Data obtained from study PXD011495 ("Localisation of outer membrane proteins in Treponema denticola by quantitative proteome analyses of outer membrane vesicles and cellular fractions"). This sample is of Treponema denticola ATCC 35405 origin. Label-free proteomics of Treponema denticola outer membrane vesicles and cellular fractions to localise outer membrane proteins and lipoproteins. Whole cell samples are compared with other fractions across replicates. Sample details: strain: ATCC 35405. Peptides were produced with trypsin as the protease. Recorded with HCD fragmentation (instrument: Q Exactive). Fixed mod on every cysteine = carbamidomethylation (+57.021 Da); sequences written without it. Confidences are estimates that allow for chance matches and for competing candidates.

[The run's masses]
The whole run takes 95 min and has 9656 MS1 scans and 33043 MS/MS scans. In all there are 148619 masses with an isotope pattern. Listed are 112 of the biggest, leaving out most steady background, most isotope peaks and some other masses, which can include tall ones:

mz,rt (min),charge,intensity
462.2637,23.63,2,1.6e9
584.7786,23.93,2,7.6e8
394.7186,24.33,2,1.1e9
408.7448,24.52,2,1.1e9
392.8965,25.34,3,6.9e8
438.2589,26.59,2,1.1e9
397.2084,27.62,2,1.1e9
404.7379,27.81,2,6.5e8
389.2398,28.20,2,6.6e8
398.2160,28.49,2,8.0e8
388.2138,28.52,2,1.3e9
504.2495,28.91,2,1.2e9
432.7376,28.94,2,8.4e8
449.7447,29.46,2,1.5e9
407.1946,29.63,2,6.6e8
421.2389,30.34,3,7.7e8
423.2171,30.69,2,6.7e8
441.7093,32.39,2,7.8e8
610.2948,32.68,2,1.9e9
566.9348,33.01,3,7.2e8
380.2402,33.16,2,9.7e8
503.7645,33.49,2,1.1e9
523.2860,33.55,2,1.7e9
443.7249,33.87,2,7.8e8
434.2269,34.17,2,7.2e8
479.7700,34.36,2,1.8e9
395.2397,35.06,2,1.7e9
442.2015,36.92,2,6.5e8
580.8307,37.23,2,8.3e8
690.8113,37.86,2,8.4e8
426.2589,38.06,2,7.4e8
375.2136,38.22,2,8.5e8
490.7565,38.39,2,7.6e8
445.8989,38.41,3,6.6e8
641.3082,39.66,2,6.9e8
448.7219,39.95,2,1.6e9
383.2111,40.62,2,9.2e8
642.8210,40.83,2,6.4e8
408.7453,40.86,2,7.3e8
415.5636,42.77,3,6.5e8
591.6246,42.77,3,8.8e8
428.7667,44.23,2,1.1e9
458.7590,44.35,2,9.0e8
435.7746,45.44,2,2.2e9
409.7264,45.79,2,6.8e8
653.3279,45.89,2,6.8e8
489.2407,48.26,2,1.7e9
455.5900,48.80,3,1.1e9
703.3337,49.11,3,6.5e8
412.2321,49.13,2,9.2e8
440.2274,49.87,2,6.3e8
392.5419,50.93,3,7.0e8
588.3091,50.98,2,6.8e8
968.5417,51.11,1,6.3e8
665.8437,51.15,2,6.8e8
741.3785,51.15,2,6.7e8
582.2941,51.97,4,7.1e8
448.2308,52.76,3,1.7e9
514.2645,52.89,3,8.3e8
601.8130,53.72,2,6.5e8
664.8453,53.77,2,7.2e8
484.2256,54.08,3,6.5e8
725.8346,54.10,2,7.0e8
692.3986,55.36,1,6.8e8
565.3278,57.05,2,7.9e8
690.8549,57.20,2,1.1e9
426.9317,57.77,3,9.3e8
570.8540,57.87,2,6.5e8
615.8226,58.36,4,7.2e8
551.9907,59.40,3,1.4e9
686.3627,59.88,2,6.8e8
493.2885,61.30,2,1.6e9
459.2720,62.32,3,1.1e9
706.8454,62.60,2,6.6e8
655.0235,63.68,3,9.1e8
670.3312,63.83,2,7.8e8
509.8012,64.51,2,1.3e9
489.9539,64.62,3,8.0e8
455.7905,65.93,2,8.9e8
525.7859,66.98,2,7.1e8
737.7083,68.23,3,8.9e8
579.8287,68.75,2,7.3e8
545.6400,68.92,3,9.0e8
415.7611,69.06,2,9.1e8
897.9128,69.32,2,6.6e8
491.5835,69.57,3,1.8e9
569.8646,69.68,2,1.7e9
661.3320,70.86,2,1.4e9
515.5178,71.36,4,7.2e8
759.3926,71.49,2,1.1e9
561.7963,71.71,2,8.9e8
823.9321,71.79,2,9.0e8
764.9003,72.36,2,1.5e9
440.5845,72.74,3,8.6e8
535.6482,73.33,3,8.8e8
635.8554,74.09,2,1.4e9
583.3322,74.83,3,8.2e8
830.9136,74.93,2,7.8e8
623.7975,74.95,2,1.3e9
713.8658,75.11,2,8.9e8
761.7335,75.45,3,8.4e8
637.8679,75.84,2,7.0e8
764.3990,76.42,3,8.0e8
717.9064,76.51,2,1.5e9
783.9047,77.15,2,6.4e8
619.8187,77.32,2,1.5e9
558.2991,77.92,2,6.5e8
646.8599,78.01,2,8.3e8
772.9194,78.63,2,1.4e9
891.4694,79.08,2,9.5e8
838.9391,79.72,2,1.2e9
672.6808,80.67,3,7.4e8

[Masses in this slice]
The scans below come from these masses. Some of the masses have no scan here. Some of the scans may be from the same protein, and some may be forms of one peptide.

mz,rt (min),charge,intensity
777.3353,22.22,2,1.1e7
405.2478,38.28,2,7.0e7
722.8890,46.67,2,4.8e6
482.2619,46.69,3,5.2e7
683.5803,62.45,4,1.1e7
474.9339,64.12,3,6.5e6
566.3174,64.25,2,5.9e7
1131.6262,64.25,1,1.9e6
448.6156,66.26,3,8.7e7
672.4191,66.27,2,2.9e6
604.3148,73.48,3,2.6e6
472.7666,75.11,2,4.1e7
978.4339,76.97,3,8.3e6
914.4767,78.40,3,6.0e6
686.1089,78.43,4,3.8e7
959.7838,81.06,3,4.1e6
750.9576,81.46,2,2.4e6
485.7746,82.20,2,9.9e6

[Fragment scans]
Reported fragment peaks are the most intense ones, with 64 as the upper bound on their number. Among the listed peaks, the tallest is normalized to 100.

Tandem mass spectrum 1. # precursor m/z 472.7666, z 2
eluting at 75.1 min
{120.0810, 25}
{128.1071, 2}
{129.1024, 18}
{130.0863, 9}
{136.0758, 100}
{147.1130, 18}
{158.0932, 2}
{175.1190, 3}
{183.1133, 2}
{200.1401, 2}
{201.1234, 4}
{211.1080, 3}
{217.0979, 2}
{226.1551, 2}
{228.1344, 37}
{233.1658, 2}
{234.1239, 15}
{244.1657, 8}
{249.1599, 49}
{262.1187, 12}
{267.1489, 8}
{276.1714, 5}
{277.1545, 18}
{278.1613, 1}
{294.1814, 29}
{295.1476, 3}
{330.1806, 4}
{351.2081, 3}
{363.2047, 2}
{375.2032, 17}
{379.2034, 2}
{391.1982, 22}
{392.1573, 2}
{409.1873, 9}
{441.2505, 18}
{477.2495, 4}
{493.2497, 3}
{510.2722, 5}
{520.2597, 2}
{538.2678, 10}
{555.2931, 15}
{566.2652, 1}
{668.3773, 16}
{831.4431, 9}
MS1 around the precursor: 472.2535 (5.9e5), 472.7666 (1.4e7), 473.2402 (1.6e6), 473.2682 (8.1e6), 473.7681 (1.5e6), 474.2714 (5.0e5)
Suggested sequence: IYINFFK (prob. 99%)
Fragment assignments:
120.0810	F immonium
129.1024	y1-18
130.0863	y1-17
136.0758	Y immonium
147.1130	y1
200.1401	internal-IN-28
228.1344	internal-IN
234.1239	internal-NF-28
249.1599	a2
262.1187	internal-NF
276.1714	y2-18
277.1545	b2
294.1814	y2
375.2032	internal-INF
391.1982	internal-YIN
409.1873	internal-NFF
441.2505	y3
538.2678	y4-17
555.2931	y4
668.3773	y5
831.4431	y6

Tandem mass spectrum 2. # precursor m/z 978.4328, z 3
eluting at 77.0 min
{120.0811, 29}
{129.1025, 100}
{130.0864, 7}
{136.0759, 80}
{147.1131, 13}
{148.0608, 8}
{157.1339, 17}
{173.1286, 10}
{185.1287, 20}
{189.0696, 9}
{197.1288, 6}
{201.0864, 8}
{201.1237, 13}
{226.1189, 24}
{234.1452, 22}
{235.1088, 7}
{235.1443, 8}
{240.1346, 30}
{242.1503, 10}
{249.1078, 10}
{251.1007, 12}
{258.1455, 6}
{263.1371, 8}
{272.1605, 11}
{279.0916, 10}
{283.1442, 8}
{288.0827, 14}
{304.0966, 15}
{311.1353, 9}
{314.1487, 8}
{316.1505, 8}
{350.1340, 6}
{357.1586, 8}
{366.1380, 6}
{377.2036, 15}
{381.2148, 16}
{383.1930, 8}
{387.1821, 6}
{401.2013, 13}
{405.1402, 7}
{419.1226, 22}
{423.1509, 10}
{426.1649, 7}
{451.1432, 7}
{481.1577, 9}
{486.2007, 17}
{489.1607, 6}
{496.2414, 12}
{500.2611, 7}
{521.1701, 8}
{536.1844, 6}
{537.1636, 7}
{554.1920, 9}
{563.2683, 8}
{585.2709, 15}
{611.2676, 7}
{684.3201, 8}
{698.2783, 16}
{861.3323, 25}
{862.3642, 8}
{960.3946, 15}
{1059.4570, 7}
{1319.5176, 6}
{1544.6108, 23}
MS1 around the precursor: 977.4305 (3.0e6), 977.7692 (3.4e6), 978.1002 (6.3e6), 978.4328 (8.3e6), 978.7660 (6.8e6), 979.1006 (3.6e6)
Suggested sequence: MGDDYFMSIAEKPQMEVVYSDDFSK via the M+1 peak (prob. 90%)
Fragment assignments:
120.0811	F immonium
129.1025	y1-18
130.0864	y1-17
136.0759	Y immonium
147.1131	y1
189.0696	b2
234.1452	y2
272.1605	internal-SIA
288.0827	internal-GDD
304.0966	b3
350.1340	internal-DFS
357.1586	internal-PQM
381.2148	y3
401.2013	internal-SIAE
419.1226	b4
426.1649	internal-DYF
451.1432	internal-GDDY
481.1577	internal-YSDD
486.2007	internal-PQME
496.2414	y4
585.2709	internal-PQMEV
611.2676	y5

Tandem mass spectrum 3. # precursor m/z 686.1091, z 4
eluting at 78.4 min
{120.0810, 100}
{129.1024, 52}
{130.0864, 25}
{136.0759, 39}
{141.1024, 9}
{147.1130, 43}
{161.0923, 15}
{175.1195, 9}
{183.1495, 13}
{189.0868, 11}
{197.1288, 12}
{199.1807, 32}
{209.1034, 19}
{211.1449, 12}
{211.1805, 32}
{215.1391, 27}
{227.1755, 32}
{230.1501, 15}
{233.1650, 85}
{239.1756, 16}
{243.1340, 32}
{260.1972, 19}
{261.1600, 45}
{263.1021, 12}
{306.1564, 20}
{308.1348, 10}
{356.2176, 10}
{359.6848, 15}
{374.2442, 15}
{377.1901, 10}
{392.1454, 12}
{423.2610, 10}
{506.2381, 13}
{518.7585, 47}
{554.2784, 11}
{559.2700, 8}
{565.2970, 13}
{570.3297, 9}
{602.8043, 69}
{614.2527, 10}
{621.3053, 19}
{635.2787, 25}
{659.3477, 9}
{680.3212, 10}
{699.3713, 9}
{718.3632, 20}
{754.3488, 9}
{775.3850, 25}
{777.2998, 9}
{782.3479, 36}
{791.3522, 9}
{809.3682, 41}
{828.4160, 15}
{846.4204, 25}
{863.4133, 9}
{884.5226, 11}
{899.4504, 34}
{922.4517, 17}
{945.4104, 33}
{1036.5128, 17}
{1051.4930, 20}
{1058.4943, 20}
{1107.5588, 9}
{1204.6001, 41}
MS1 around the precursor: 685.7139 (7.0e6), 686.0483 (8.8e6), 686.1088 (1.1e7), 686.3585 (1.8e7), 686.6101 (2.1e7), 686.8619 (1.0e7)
Suggested sequence: TSTKFDEIELIFIPAHAEEFYIK (prob. 99%)
Fragment assignments:
120.0810	F immonium
129.1024	y1-18
130.0864	y1-17
136.0759	Y immonium
147.1130	y1
161.0923	a2
183.1495	internal-IP-28
189.0868	b2
199.1807	internal-LI-28
209.1034	internal-AH
211.1449	internal-IP
215.1391	internal-EI-28
227.1755	internal-LI
230.1501	internal-TK
233.1650	internal-IF-28
243.1340	internal-EI
260.1972	y2
261.1600	internal-IF
263.1021	internal-FD
306.1564	internal-PAH
356.2176	internal-IEL
374.2442	internal-LIF
392.1454	internal-FDE
423.2610	y3
506.2381	internal-PAHAE
518.7585	y8^2+
554.2784	y9^2+
565.2970	b5
570.3297	y4
602.8043	y10^2+
635.2787	internal-PAHAEE
659.3477	y11^2+
680.3212	b6
699.3713	y5
791.3522	b7-18
809.3682	b7
828.4160	y6
899.4504	y7
922.4517	b8
1036.5128	y8
1051.4930	b9
1204.6001	y10

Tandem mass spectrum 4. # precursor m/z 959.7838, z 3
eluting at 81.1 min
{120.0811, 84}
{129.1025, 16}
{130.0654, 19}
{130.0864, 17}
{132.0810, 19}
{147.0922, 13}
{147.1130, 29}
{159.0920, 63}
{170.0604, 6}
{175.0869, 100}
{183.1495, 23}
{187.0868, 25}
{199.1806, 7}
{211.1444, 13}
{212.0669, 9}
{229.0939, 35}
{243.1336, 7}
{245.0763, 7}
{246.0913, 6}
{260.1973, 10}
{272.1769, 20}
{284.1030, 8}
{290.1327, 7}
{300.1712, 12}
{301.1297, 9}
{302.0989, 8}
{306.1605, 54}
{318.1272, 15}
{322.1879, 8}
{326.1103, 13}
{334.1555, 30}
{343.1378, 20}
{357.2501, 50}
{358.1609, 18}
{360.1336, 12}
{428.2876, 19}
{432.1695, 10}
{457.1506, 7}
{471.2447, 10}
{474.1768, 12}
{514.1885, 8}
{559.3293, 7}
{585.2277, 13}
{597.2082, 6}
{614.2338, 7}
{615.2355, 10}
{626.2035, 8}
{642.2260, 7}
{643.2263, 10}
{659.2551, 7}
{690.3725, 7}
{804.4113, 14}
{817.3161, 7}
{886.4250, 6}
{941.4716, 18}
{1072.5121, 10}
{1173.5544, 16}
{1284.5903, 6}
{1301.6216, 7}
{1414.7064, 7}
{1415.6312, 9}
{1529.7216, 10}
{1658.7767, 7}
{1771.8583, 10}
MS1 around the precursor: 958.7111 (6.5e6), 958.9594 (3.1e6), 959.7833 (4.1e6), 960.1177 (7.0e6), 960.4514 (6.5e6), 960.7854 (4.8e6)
Suggested sequence: FWNNNMWILEDLQTMHNMMAPIK (prob. 99%)
Fragment assignments:
120.0811	F immonium
129.1025	y1-18
130.0864	y1-17
147.1130	y1
159.0920	W immonium
183.1495	internal-PI-28
211.1444	internal-PI
229.0939	internal-NN
243.1336	internal-LE
245.0763	internal-ED
246.0913	internal-NM
260.1973	y2
272.1769	internal-WI-28
290.1327	internal-MW-28
300.1712	internal-WI
301.1297	internal-WN
306.1605	a2
318.1272	internal-MW
334.1555	b2
343.1378	internal-NNN
357.2501	y3
358.1609	internal-LED
360.1336	internal-NNM
428.2876	y4
432.1695	internal-NMW
471.2447	y8^2+
474.1768	internal-NNNM
514.1885	internal-MHNM
559.3293	y5
659.2551	b5-17
690.3725	y6
804.4113	y7
886.4250	y15^2+
941.4716	y8
1072.5121	y9
1173.5544	y10
1284.5903	y11-17
1301.6216	y11
1414.7064	y12
1529.7216	y13
1658.7767	y14
1771.8583	y15

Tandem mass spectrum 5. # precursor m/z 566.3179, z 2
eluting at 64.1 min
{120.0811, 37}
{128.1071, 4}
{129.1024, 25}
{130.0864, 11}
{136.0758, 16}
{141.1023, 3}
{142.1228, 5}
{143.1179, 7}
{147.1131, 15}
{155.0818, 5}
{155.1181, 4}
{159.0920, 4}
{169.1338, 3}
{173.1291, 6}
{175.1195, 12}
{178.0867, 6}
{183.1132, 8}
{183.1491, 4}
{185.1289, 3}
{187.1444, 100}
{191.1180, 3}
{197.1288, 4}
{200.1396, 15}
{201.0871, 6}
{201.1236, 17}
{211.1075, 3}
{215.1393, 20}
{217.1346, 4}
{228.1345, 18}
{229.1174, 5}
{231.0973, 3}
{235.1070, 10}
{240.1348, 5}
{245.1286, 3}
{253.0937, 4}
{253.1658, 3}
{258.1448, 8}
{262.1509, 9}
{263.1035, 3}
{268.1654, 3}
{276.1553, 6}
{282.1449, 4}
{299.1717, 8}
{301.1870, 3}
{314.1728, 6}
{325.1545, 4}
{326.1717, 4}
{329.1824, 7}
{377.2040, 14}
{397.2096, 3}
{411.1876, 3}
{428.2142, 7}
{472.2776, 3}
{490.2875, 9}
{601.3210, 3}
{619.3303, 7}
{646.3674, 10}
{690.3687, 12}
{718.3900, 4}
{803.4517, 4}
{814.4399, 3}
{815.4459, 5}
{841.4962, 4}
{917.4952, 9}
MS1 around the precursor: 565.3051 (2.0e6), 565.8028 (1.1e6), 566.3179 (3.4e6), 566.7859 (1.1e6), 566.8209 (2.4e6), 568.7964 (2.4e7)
Suggested sequence: TLNLAELTEK (prob. 99%)
Fragment assignments:
129.1024	y1-18
130.0864	y1-17
147.1131	y1
185.1289	internal-LA
187.1444	a2
197.1288	b2-18
200.1396	internal-LN-28
201.0871	internal-AE
215.1393	b2
228.1345	internal-LN
231.0973	internal-TE
258.1448	y2-18
276.1553	y2
299.1717	internal-NLA
301.1870	a3
314.1728	internal-LAE
329.1824	b3
377.2040	y3
428.2142	internal-NLAE
472.2776	y4-18
490.2875	y4
601.3210	y5-18
619.3303	y5
690.3687	y6
803.4517	y7
917.4952	y8

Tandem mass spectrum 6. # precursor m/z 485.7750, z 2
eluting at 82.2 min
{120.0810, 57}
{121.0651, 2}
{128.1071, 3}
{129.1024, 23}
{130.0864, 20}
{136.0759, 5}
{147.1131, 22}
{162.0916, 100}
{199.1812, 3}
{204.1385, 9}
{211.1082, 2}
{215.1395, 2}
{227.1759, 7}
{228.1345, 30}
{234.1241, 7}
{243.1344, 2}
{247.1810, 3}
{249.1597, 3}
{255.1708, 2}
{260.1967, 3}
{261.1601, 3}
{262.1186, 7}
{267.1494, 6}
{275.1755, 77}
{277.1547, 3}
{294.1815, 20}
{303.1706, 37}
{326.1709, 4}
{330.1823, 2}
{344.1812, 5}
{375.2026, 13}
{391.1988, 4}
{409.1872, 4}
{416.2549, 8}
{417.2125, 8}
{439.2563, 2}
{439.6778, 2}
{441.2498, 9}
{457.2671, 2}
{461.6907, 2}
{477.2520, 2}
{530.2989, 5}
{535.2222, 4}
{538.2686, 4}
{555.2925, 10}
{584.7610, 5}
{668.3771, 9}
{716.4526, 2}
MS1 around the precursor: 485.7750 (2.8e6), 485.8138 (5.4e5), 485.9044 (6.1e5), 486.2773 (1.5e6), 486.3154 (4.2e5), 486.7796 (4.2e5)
Against scan 1, the neutral mass is about 26.02 Da heavier. Shared peaks include scan 1's y1, y2, y3, y4 and y5. Shifted by that mass: scan 1's b2 to 303.1706.
Suggested sequence: [Delta:H(2)C(2)]-IYINFFK (prob. 90%)
Fragment assignments:
120.0810	F immonium
129.1024	y1-18
130.0864	y1-17
136.0759	Y immonium
147.1131	y1
228.1345	internal-IN
234.1241	internal-NF-28
262.1186	internal-NF
275.1755	a2
277.1547	y2-17
294.1815	y2
303.1706	b2
375.2026	internal-INF
391.1988	internal-YIN
409.1872	internal-NFF
416.2549	b3
441.2498	y3
530.2989	b4
538.2686	y4-17
555.2925	y4
668.3771	y5

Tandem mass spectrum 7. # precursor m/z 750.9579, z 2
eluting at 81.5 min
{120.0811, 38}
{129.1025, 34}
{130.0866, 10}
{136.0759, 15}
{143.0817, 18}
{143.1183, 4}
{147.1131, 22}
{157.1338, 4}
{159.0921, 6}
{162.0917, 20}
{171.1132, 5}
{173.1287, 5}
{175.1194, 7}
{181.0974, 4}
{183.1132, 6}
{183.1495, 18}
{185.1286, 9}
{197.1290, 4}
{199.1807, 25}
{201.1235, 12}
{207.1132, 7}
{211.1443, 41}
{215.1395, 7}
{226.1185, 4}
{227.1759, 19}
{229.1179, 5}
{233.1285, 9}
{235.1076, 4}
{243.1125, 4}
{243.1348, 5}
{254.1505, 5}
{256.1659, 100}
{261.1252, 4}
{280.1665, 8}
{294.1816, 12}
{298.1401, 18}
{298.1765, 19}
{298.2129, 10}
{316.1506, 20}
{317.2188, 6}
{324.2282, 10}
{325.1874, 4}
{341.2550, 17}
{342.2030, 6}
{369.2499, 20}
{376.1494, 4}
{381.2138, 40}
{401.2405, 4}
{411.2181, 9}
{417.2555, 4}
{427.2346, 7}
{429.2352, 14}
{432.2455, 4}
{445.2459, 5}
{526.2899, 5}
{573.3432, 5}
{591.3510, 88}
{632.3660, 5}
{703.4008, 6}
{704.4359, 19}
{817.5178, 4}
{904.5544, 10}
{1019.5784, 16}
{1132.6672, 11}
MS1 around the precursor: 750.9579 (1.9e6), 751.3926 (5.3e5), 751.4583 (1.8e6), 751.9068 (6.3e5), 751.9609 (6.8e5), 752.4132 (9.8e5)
Suggested sequence: AALLIDSILPISFK (prob. 99%)
Fragment assignments:
120.0811	F immonium
129.1025	y1-18
130.0866	y1-17
143.0817	b2
147.1131	y1
157.1338	internal-AL-28
173.1287	internal-SI-28
183.1132	internal-SI-18
183.1495	internal-LP-28
185.1286	internal-AL
199.1807	internal-LL-28
201.1235	internal-SI
207.1132	internal-SF-28
211.1443	internal-LP
227.1759	internal-LL
229.1179	internal-ID
235.1076	internal-SF
256.1659	b3
280.1665	internal-PIS-18
294.1816	y2
298.1401	internal-IDS-18
298.1765	internal-PIS
298.2129	internal-ALL
316.1506	internal-IDS
324.2282	internal-ILP
341.2550	a4
342.2030	internal-LID
369.2499	b4
381.2138	y3
429.2352	internal-LIDS
445.2459	internal-PISF
573.3432	y5-18
591.3510	y5
704.4359	y6
817.5178	y7
904.5544	y8
1019.5784	y9
1132.6672	y10

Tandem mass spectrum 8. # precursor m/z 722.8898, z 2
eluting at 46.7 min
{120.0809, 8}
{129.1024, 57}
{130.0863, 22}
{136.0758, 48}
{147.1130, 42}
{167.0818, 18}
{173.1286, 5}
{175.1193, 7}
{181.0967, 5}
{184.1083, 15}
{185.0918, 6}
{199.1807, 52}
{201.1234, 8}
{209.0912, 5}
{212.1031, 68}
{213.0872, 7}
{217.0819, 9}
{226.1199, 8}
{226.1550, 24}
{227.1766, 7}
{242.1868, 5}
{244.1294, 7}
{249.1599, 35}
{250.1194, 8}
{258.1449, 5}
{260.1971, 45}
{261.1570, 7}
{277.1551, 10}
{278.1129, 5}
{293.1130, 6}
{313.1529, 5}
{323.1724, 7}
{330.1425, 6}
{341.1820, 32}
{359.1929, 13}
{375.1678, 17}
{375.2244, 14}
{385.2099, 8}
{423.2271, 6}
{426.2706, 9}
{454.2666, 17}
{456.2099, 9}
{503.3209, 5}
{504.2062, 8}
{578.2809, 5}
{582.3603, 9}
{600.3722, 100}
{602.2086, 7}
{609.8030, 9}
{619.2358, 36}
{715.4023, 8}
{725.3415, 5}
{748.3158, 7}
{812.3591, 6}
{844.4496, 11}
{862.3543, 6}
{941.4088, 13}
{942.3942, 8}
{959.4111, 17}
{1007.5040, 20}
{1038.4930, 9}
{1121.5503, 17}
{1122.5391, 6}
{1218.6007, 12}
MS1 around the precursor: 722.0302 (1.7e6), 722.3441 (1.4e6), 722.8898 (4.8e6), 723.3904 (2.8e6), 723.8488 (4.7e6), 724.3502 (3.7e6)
Suggested sequence: LIPNYEDPKDIK (prob. 99%)
Fragment assignments:
129.1024	y1-18
130.0863	y1-17
136.0758	Y immonium
147.1130	y1
184.1083	internal-PN-28
185.0918	internal-DP-28
199.1807	a2
212.1031	internal-PN
213.0872	internal-DP
226.1550	internal-PK
227.1766	b2
242.1868	y2-18
244.1294	internal-KD
250.1194	internal-NY-28
260.1971	y2
278.1129	internal-NY
293.1130	internal-YE
341.1820	internal-DPK
375.1678	internal-PNY
375.2244	y3
454.2666	internal-PKDI
456.2099	internal-DPKD
503.3209	y4
504.2062	internal-PNYE
582.3603	y5-18
600.3722	y5
609.8030	y10^2+
619.2358	internal-PNYED
715.4023	y6
844.4496	y7
1007.5040	y8
1121.5503	y9
1218.6007	y10

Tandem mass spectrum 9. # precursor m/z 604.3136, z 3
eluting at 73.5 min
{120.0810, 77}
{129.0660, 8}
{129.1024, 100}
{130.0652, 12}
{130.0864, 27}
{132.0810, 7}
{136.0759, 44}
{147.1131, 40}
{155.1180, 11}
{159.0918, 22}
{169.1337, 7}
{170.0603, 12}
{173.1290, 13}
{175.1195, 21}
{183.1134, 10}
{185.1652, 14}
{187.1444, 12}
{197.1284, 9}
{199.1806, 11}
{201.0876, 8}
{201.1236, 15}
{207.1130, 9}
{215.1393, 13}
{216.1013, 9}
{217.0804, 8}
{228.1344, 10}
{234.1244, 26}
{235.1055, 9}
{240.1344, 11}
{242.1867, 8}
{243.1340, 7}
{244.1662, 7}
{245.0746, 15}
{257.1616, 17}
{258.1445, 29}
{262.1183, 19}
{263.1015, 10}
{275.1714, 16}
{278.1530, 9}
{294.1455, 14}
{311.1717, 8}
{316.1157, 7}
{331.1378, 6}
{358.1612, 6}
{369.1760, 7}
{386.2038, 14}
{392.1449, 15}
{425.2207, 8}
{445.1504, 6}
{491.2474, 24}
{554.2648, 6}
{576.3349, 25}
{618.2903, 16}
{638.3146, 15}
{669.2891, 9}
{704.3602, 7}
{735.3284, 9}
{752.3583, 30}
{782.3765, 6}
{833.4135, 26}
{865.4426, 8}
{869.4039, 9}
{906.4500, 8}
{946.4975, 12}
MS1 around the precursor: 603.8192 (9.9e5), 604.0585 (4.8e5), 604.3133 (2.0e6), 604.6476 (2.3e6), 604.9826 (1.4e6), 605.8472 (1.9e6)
Suggested sequence: IKFDEAELINFSEQK (prob. 99%)
Fragment assignments:
120.0810	F immonium
129.1024	y1-18
130.0864	y1-17
147.1131	y1
242.1867	b2
257.1616	y2-18
258.1445	y2-17
275.1714	y2
316.1157	internal-DEA
386.2038	y3-18
392.1449	internal-FDE
491.2474	y4
638.3146	y5
704.3602	b6
735.3284	y6-17
752.3583	y6
865.4426	y7
946.4975	b8

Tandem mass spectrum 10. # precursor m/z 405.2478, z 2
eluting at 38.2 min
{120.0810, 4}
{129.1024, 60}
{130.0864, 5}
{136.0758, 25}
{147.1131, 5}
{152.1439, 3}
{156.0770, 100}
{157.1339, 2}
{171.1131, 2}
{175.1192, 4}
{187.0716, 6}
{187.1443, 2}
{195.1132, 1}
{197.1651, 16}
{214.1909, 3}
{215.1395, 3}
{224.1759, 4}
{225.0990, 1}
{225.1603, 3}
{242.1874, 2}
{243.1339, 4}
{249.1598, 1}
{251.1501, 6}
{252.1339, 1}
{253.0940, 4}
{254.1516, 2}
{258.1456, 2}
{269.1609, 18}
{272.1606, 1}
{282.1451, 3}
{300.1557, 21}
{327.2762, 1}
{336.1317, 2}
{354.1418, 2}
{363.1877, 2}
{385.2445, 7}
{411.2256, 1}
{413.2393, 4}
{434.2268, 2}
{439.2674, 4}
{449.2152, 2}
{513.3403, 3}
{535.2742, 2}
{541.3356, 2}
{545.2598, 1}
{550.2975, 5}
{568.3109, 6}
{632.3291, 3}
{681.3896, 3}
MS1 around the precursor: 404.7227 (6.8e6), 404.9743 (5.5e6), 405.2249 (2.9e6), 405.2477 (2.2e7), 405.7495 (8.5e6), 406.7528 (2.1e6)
Suggested sequence: KIEGLLH (prob. 99%)
Fragment assignments:
156.0770	y1
171.1131	internal-GL
187.0716	internal-EG
214.1909	a2
215.1395	internal-IE-28
224.1759	b2-18
225.1603	b2-17
242.1874	b2
243.1339	internal-IE
251.1501	y2-18
269.1609	y2
282.1451	internal-IEG-18
300.1557	internal-IEG
411.2256	b4-17
413.2393	internal-IEGL
439.2674	y4
513.3403	a5
541.3356	b5
550.2975	y5-18
568.3109	y5
681.3896	y6

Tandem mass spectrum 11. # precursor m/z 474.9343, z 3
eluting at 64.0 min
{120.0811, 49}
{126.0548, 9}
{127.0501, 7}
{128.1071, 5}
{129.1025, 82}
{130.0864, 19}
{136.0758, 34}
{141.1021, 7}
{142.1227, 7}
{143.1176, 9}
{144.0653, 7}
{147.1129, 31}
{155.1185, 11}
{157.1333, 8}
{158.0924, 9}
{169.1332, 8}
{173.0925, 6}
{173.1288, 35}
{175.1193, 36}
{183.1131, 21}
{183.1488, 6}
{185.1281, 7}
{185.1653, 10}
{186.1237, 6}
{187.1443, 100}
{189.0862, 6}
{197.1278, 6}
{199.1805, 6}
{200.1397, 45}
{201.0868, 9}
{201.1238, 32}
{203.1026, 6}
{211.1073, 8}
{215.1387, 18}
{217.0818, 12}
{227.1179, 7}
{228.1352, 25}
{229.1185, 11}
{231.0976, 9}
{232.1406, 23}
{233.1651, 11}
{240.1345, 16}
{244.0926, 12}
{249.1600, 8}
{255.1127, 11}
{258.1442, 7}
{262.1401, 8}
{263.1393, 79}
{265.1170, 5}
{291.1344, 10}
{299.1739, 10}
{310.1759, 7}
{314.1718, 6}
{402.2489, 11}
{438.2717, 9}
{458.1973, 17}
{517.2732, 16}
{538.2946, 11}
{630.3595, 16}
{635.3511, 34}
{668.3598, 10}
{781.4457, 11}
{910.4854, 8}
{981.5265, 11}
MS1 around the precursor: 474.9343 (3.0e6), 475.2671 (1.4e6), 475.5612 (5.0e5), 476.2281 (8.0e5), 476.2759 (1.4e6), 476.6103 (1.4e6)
Relative to scan 5, the neutral mass is about 291.16 Da heavier. Recurring here: that scan's b2 and y1. Shifted by that mass: that scan's y3 to 668.3598 (y5 here), y4 to 781.4457 (y6 here), y5 to 910.4854 (y7 here), y6 to 981.5265 (y8 here).
Suggested sequence: TLNLAELTEKYK (prob. 99%)
Fragment assignments:
129.1025	y1-18
130.0864	y1-17
136.0758	Y immonium
147.1129	y1
187.1443	a2
197.1278	b2-18
215.1387	b2
299.1739	internal-NLA
310.1759	y2
314.1718	internal-LAE
438.2717	y3
668.3598	y5
781.4457	y6
910.4854	y7
981.5265	y8

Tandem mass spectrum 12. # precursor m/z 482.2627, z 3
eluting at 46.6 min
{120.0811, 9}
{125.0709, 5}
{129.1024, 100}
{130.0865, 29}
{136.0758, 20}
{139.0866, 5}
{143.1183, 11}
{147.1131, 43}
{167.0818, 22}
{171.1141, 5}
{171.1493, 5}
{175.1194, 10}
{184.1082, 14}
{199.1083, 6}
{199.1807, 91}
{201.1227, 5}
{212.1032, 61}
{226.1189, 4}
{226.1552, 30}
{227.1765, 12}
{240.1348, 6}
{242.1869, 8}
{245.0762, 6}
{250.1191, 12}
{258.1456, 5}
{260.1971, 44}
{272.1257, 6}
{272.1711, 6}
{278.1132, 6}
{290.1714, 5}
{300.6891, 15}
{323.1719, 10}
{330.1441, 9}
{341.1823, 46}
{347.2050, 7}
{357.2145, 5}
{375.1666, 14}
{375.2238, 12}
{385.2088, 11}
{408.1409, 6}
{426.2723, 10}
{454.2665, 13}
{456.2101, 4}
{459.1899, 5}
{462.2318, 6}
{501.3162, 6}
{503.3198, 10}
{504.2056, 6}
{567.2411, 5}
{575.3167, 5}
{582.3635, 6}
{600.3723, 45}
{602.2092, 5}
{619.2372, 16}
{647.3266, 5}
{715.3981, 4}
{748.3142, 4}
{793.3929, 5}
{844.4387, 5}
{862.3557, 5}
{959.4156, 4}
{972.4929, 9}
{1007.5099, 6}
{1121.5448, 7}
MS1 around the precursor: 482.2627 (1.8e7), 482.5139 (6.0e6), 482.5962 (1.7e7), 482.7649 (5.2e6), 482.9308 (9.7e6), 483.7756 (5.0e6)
Same neutral mass as scan 8, at another charge and at about the same time. The peaks in common include scan 8's y2, y3, y4, y5, y6, y7, y8 and y9.
Suggested sequence: LIPNYEDPKDIK (prob. 99%)
Fragment assignments:
129.1024	y1-18
130.0865	y1-17
136.0758	Y immonium
147.1131	y1
199.1807	a2
227.1765	b2
242.1869	y2-18
260.1971	y2
300.6891	y5^2+
341.1823	internal-DPK
357.2145	y3-18
375.1666	internal-PNY
375.2238	y3
408.1409	internal-YED
454.2665	internal-PKDI
456.2101	internal-DPKD
503.3198	y4
504.2056	internal-PNYE
582.3635	y5-18
600.3723	y5
619.2372	internal-PNYED
715.3981	y6
844.4387	y7
1007.5099	y8
1121.5448	y9

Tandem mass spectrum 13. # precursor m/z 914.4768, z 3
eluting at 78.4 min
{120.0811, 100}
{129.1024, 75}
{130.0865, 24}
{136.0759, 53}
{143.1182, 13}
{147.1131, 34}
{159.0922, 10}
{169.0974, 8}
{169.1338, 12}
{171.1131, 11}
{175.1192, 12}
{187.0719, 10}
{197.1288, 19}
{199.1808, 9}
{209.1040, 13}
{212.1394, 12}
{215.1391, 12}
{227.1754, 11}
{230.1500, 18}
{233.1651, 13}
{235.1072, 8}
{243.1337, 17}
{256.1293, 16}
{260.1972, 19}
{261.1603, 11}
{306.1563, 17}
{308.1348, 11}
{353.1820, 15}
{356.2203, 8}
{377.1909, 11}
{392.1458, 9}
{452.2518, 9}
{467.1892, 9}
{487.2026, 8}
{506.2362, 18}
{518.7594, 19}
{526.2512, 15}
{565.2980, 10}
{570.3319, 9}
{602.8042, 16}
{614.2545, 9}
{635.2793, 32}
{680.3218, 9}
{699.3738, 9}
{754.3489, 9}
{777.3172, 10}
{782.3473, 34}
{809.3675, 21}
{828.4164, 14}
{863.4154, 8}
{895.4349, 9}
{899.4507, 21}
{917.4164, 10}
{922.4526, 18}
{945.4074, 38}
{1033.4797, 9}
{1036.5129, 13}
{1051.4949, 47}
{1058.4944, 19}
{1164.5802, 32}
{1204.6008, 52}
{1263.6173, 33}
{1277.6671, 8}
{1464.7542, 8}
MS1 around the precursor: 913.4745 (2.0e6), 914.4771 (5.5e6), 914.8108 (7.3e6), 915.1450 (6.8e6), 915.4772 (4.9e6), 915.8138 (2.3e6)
The same neutral mass as scan 3, at another charge and at about the same time. Shared peaks include scan 3's y4, y5, y6, y7, y8, y8^2+, y10 and y10^2+.
Suggested sequence: TSTKFDEIELIFIPAHAEEFYIK (prob. 99%)
Fragment assignments:
120.0811	F immonium
129.1024	y1-18
130.0865	y1-17
136.0759	Y immonium
147.1131	y1
169.0974	internal-PA
199.1808	internal-LI-28
209.1040	internal-AH
212.1394	internal-TK-18
215.1391	internal-EI-28
227.1754	internal-LI
230.1500	internal-TK
233.1651	internal-IF-28
243.1337	internal-EI
260.1972	y2
261.1603	internal-IF
306.1563	internal-PAH
356.2203	internal-IEL
377.1909	internal-PAHA
392.1458	internal-FDE
467.1892	internal-HAEE
487.2026	internal-DEIE
506.2362	internal-PAHAE
518.7594	y8^2+
526.2512	b9^2+
565.2980	b5
570.3319	y4
602.8042	y10^2+
635.2793	internal-PAHAEE
680.3218	b6
699.3738	y5
809.3675	b7
828.4164	y6
899.4507	y7
922.4526	b8
1033.4797	b9-18
1036.5129	y8
1051.4949	b9
1164.5802	b10
1204.6008	y10
1277.6671	b11
1464.7542	y12

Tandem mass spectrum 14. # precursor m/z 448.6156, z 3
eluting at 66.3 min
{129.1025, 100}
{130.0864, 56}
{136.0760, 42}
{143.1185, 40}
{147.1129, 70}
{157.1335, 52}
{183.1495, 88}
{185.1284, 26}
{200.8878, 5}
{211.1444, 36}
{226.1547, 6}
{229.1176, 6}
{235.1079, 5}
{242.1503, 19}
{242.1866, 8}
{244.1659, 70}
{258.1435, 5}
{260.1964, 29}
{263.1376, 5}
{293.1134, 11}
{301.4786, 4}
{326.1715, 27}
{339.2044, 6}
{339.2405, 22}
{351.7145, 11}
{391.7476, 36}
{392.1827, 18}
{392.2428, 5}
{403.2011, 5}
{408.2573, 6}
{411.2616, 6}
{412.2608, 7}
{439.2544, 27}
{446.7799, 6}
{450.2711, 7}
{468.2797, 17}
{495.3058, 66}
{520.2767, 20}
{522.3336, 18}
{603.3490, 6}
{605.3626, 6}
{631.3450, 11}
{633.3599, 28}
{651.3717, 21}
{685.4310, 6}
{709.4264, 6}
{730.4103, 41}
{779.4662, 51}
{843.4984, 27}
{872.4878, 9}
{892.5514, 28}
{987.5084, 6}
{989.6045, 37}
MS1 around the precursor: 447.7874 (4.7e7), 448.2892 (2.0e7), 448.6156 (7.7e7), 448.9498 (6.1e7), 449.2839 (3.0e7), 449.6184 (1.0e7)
Suggested sequence: IAGLPLKEYVIK (prob. 99%)
Fragment assignments:
129.1025	y1-18
130.0864	y1-17
136.0760	Y immonium
147.1129	y1
157.1335	a2
183.1495	internal-LP-28
185.1284	b2
211.1444	internal-LP
242.1503	b3
242.1866	y2-18
258.1435	internal-KE
260.1964	y2
263.1376	internal-YV
293.1134	internal-EY
339.2044	internal-AGLP
339.2405	internal-PLK
392.1827	internal-EYV
446.7799	y7^2+
468.2797	internal-PLKE
495.3058	y8^2+
520.2767	internal-KEYV
522.3336	y4
631.3450	internal-PLKEY
633.3599	y5-18
651.3717	y5
730.4103	internal-PLKEYV
779.4662	y6
892.5514	y7
989.6045	y8

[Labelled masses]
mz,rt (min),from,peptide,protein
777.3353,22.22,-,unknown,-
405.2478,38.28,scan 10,KIEGLLH,Uncharacterized protein (Q73J64)
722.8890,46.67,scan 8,LIPNYEDPKDIK,Uncharacterized protein (Q73J64)
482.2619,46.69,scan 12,LIPNYEDPKDIK,Uncharacterized protein (Q73J64)
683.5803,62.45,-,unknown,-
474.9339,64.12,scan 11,TLNLAELTEKYK,Uncharacterized protein (Q73J64)
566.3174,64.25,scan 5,TLNLAELTEK,Uncharacterized protein (Q73J64)
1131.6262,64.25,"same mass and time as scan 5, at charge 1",TLNLAELTEK,Uncharacterized protein (Q73J64)
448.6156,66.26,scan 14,IAGLPLKEYVIK,Uncharacterized protein (Q73J64)
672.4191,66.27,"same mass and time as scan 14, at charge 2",IAGLPLKEYVIK,Uncharacterized protein (Q73J64)
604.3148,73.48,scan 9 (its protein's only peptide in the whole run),IKFDEAELINFSEQK,S-adenosylmethionine-dependent methyltransferase domain-containing protein (Q73LF1) (rests on one peptide)
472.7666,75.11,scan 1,IYINFFK,Uncharacterized protein (Q73J64)
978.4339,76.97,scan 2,MGDDYFMSIAEKPQMEVVYSDDFSK via the M+1 peak,Uncharacterized protein (Q73J64)
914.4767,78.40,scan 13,TSTKFDEIELIFIPAHAEEFYIK,Uncharacterized protein (Q73J64)
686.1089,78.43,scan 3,TSTKFDEIELIFIPAHAEEFYIK,Uncharacterized protein (Q73J64)
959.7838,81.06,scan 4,FWNNNMWILEDLQTMHNMMAPIK,Uncharacterized protein (Q73J64)
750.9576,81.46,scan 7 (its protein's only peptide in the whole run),AALLIDSILPISFK,OmpA family protein (Q73L73) (rests on one peptide)
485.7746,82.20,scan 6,[Delta:H(2)C(2)]-IYINFFK,Uncharacterized protein (Q73J64)

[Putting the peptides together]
- Scans 1, 2, 3, 4, 5, 6, 8, 10, 11, 12, 13 and 14: 9 peptides of Uncharacterized protein (TDE_2712, Q73J64). These scans cover residues 27-51, 77-134 and 138-175 of its 175 residues.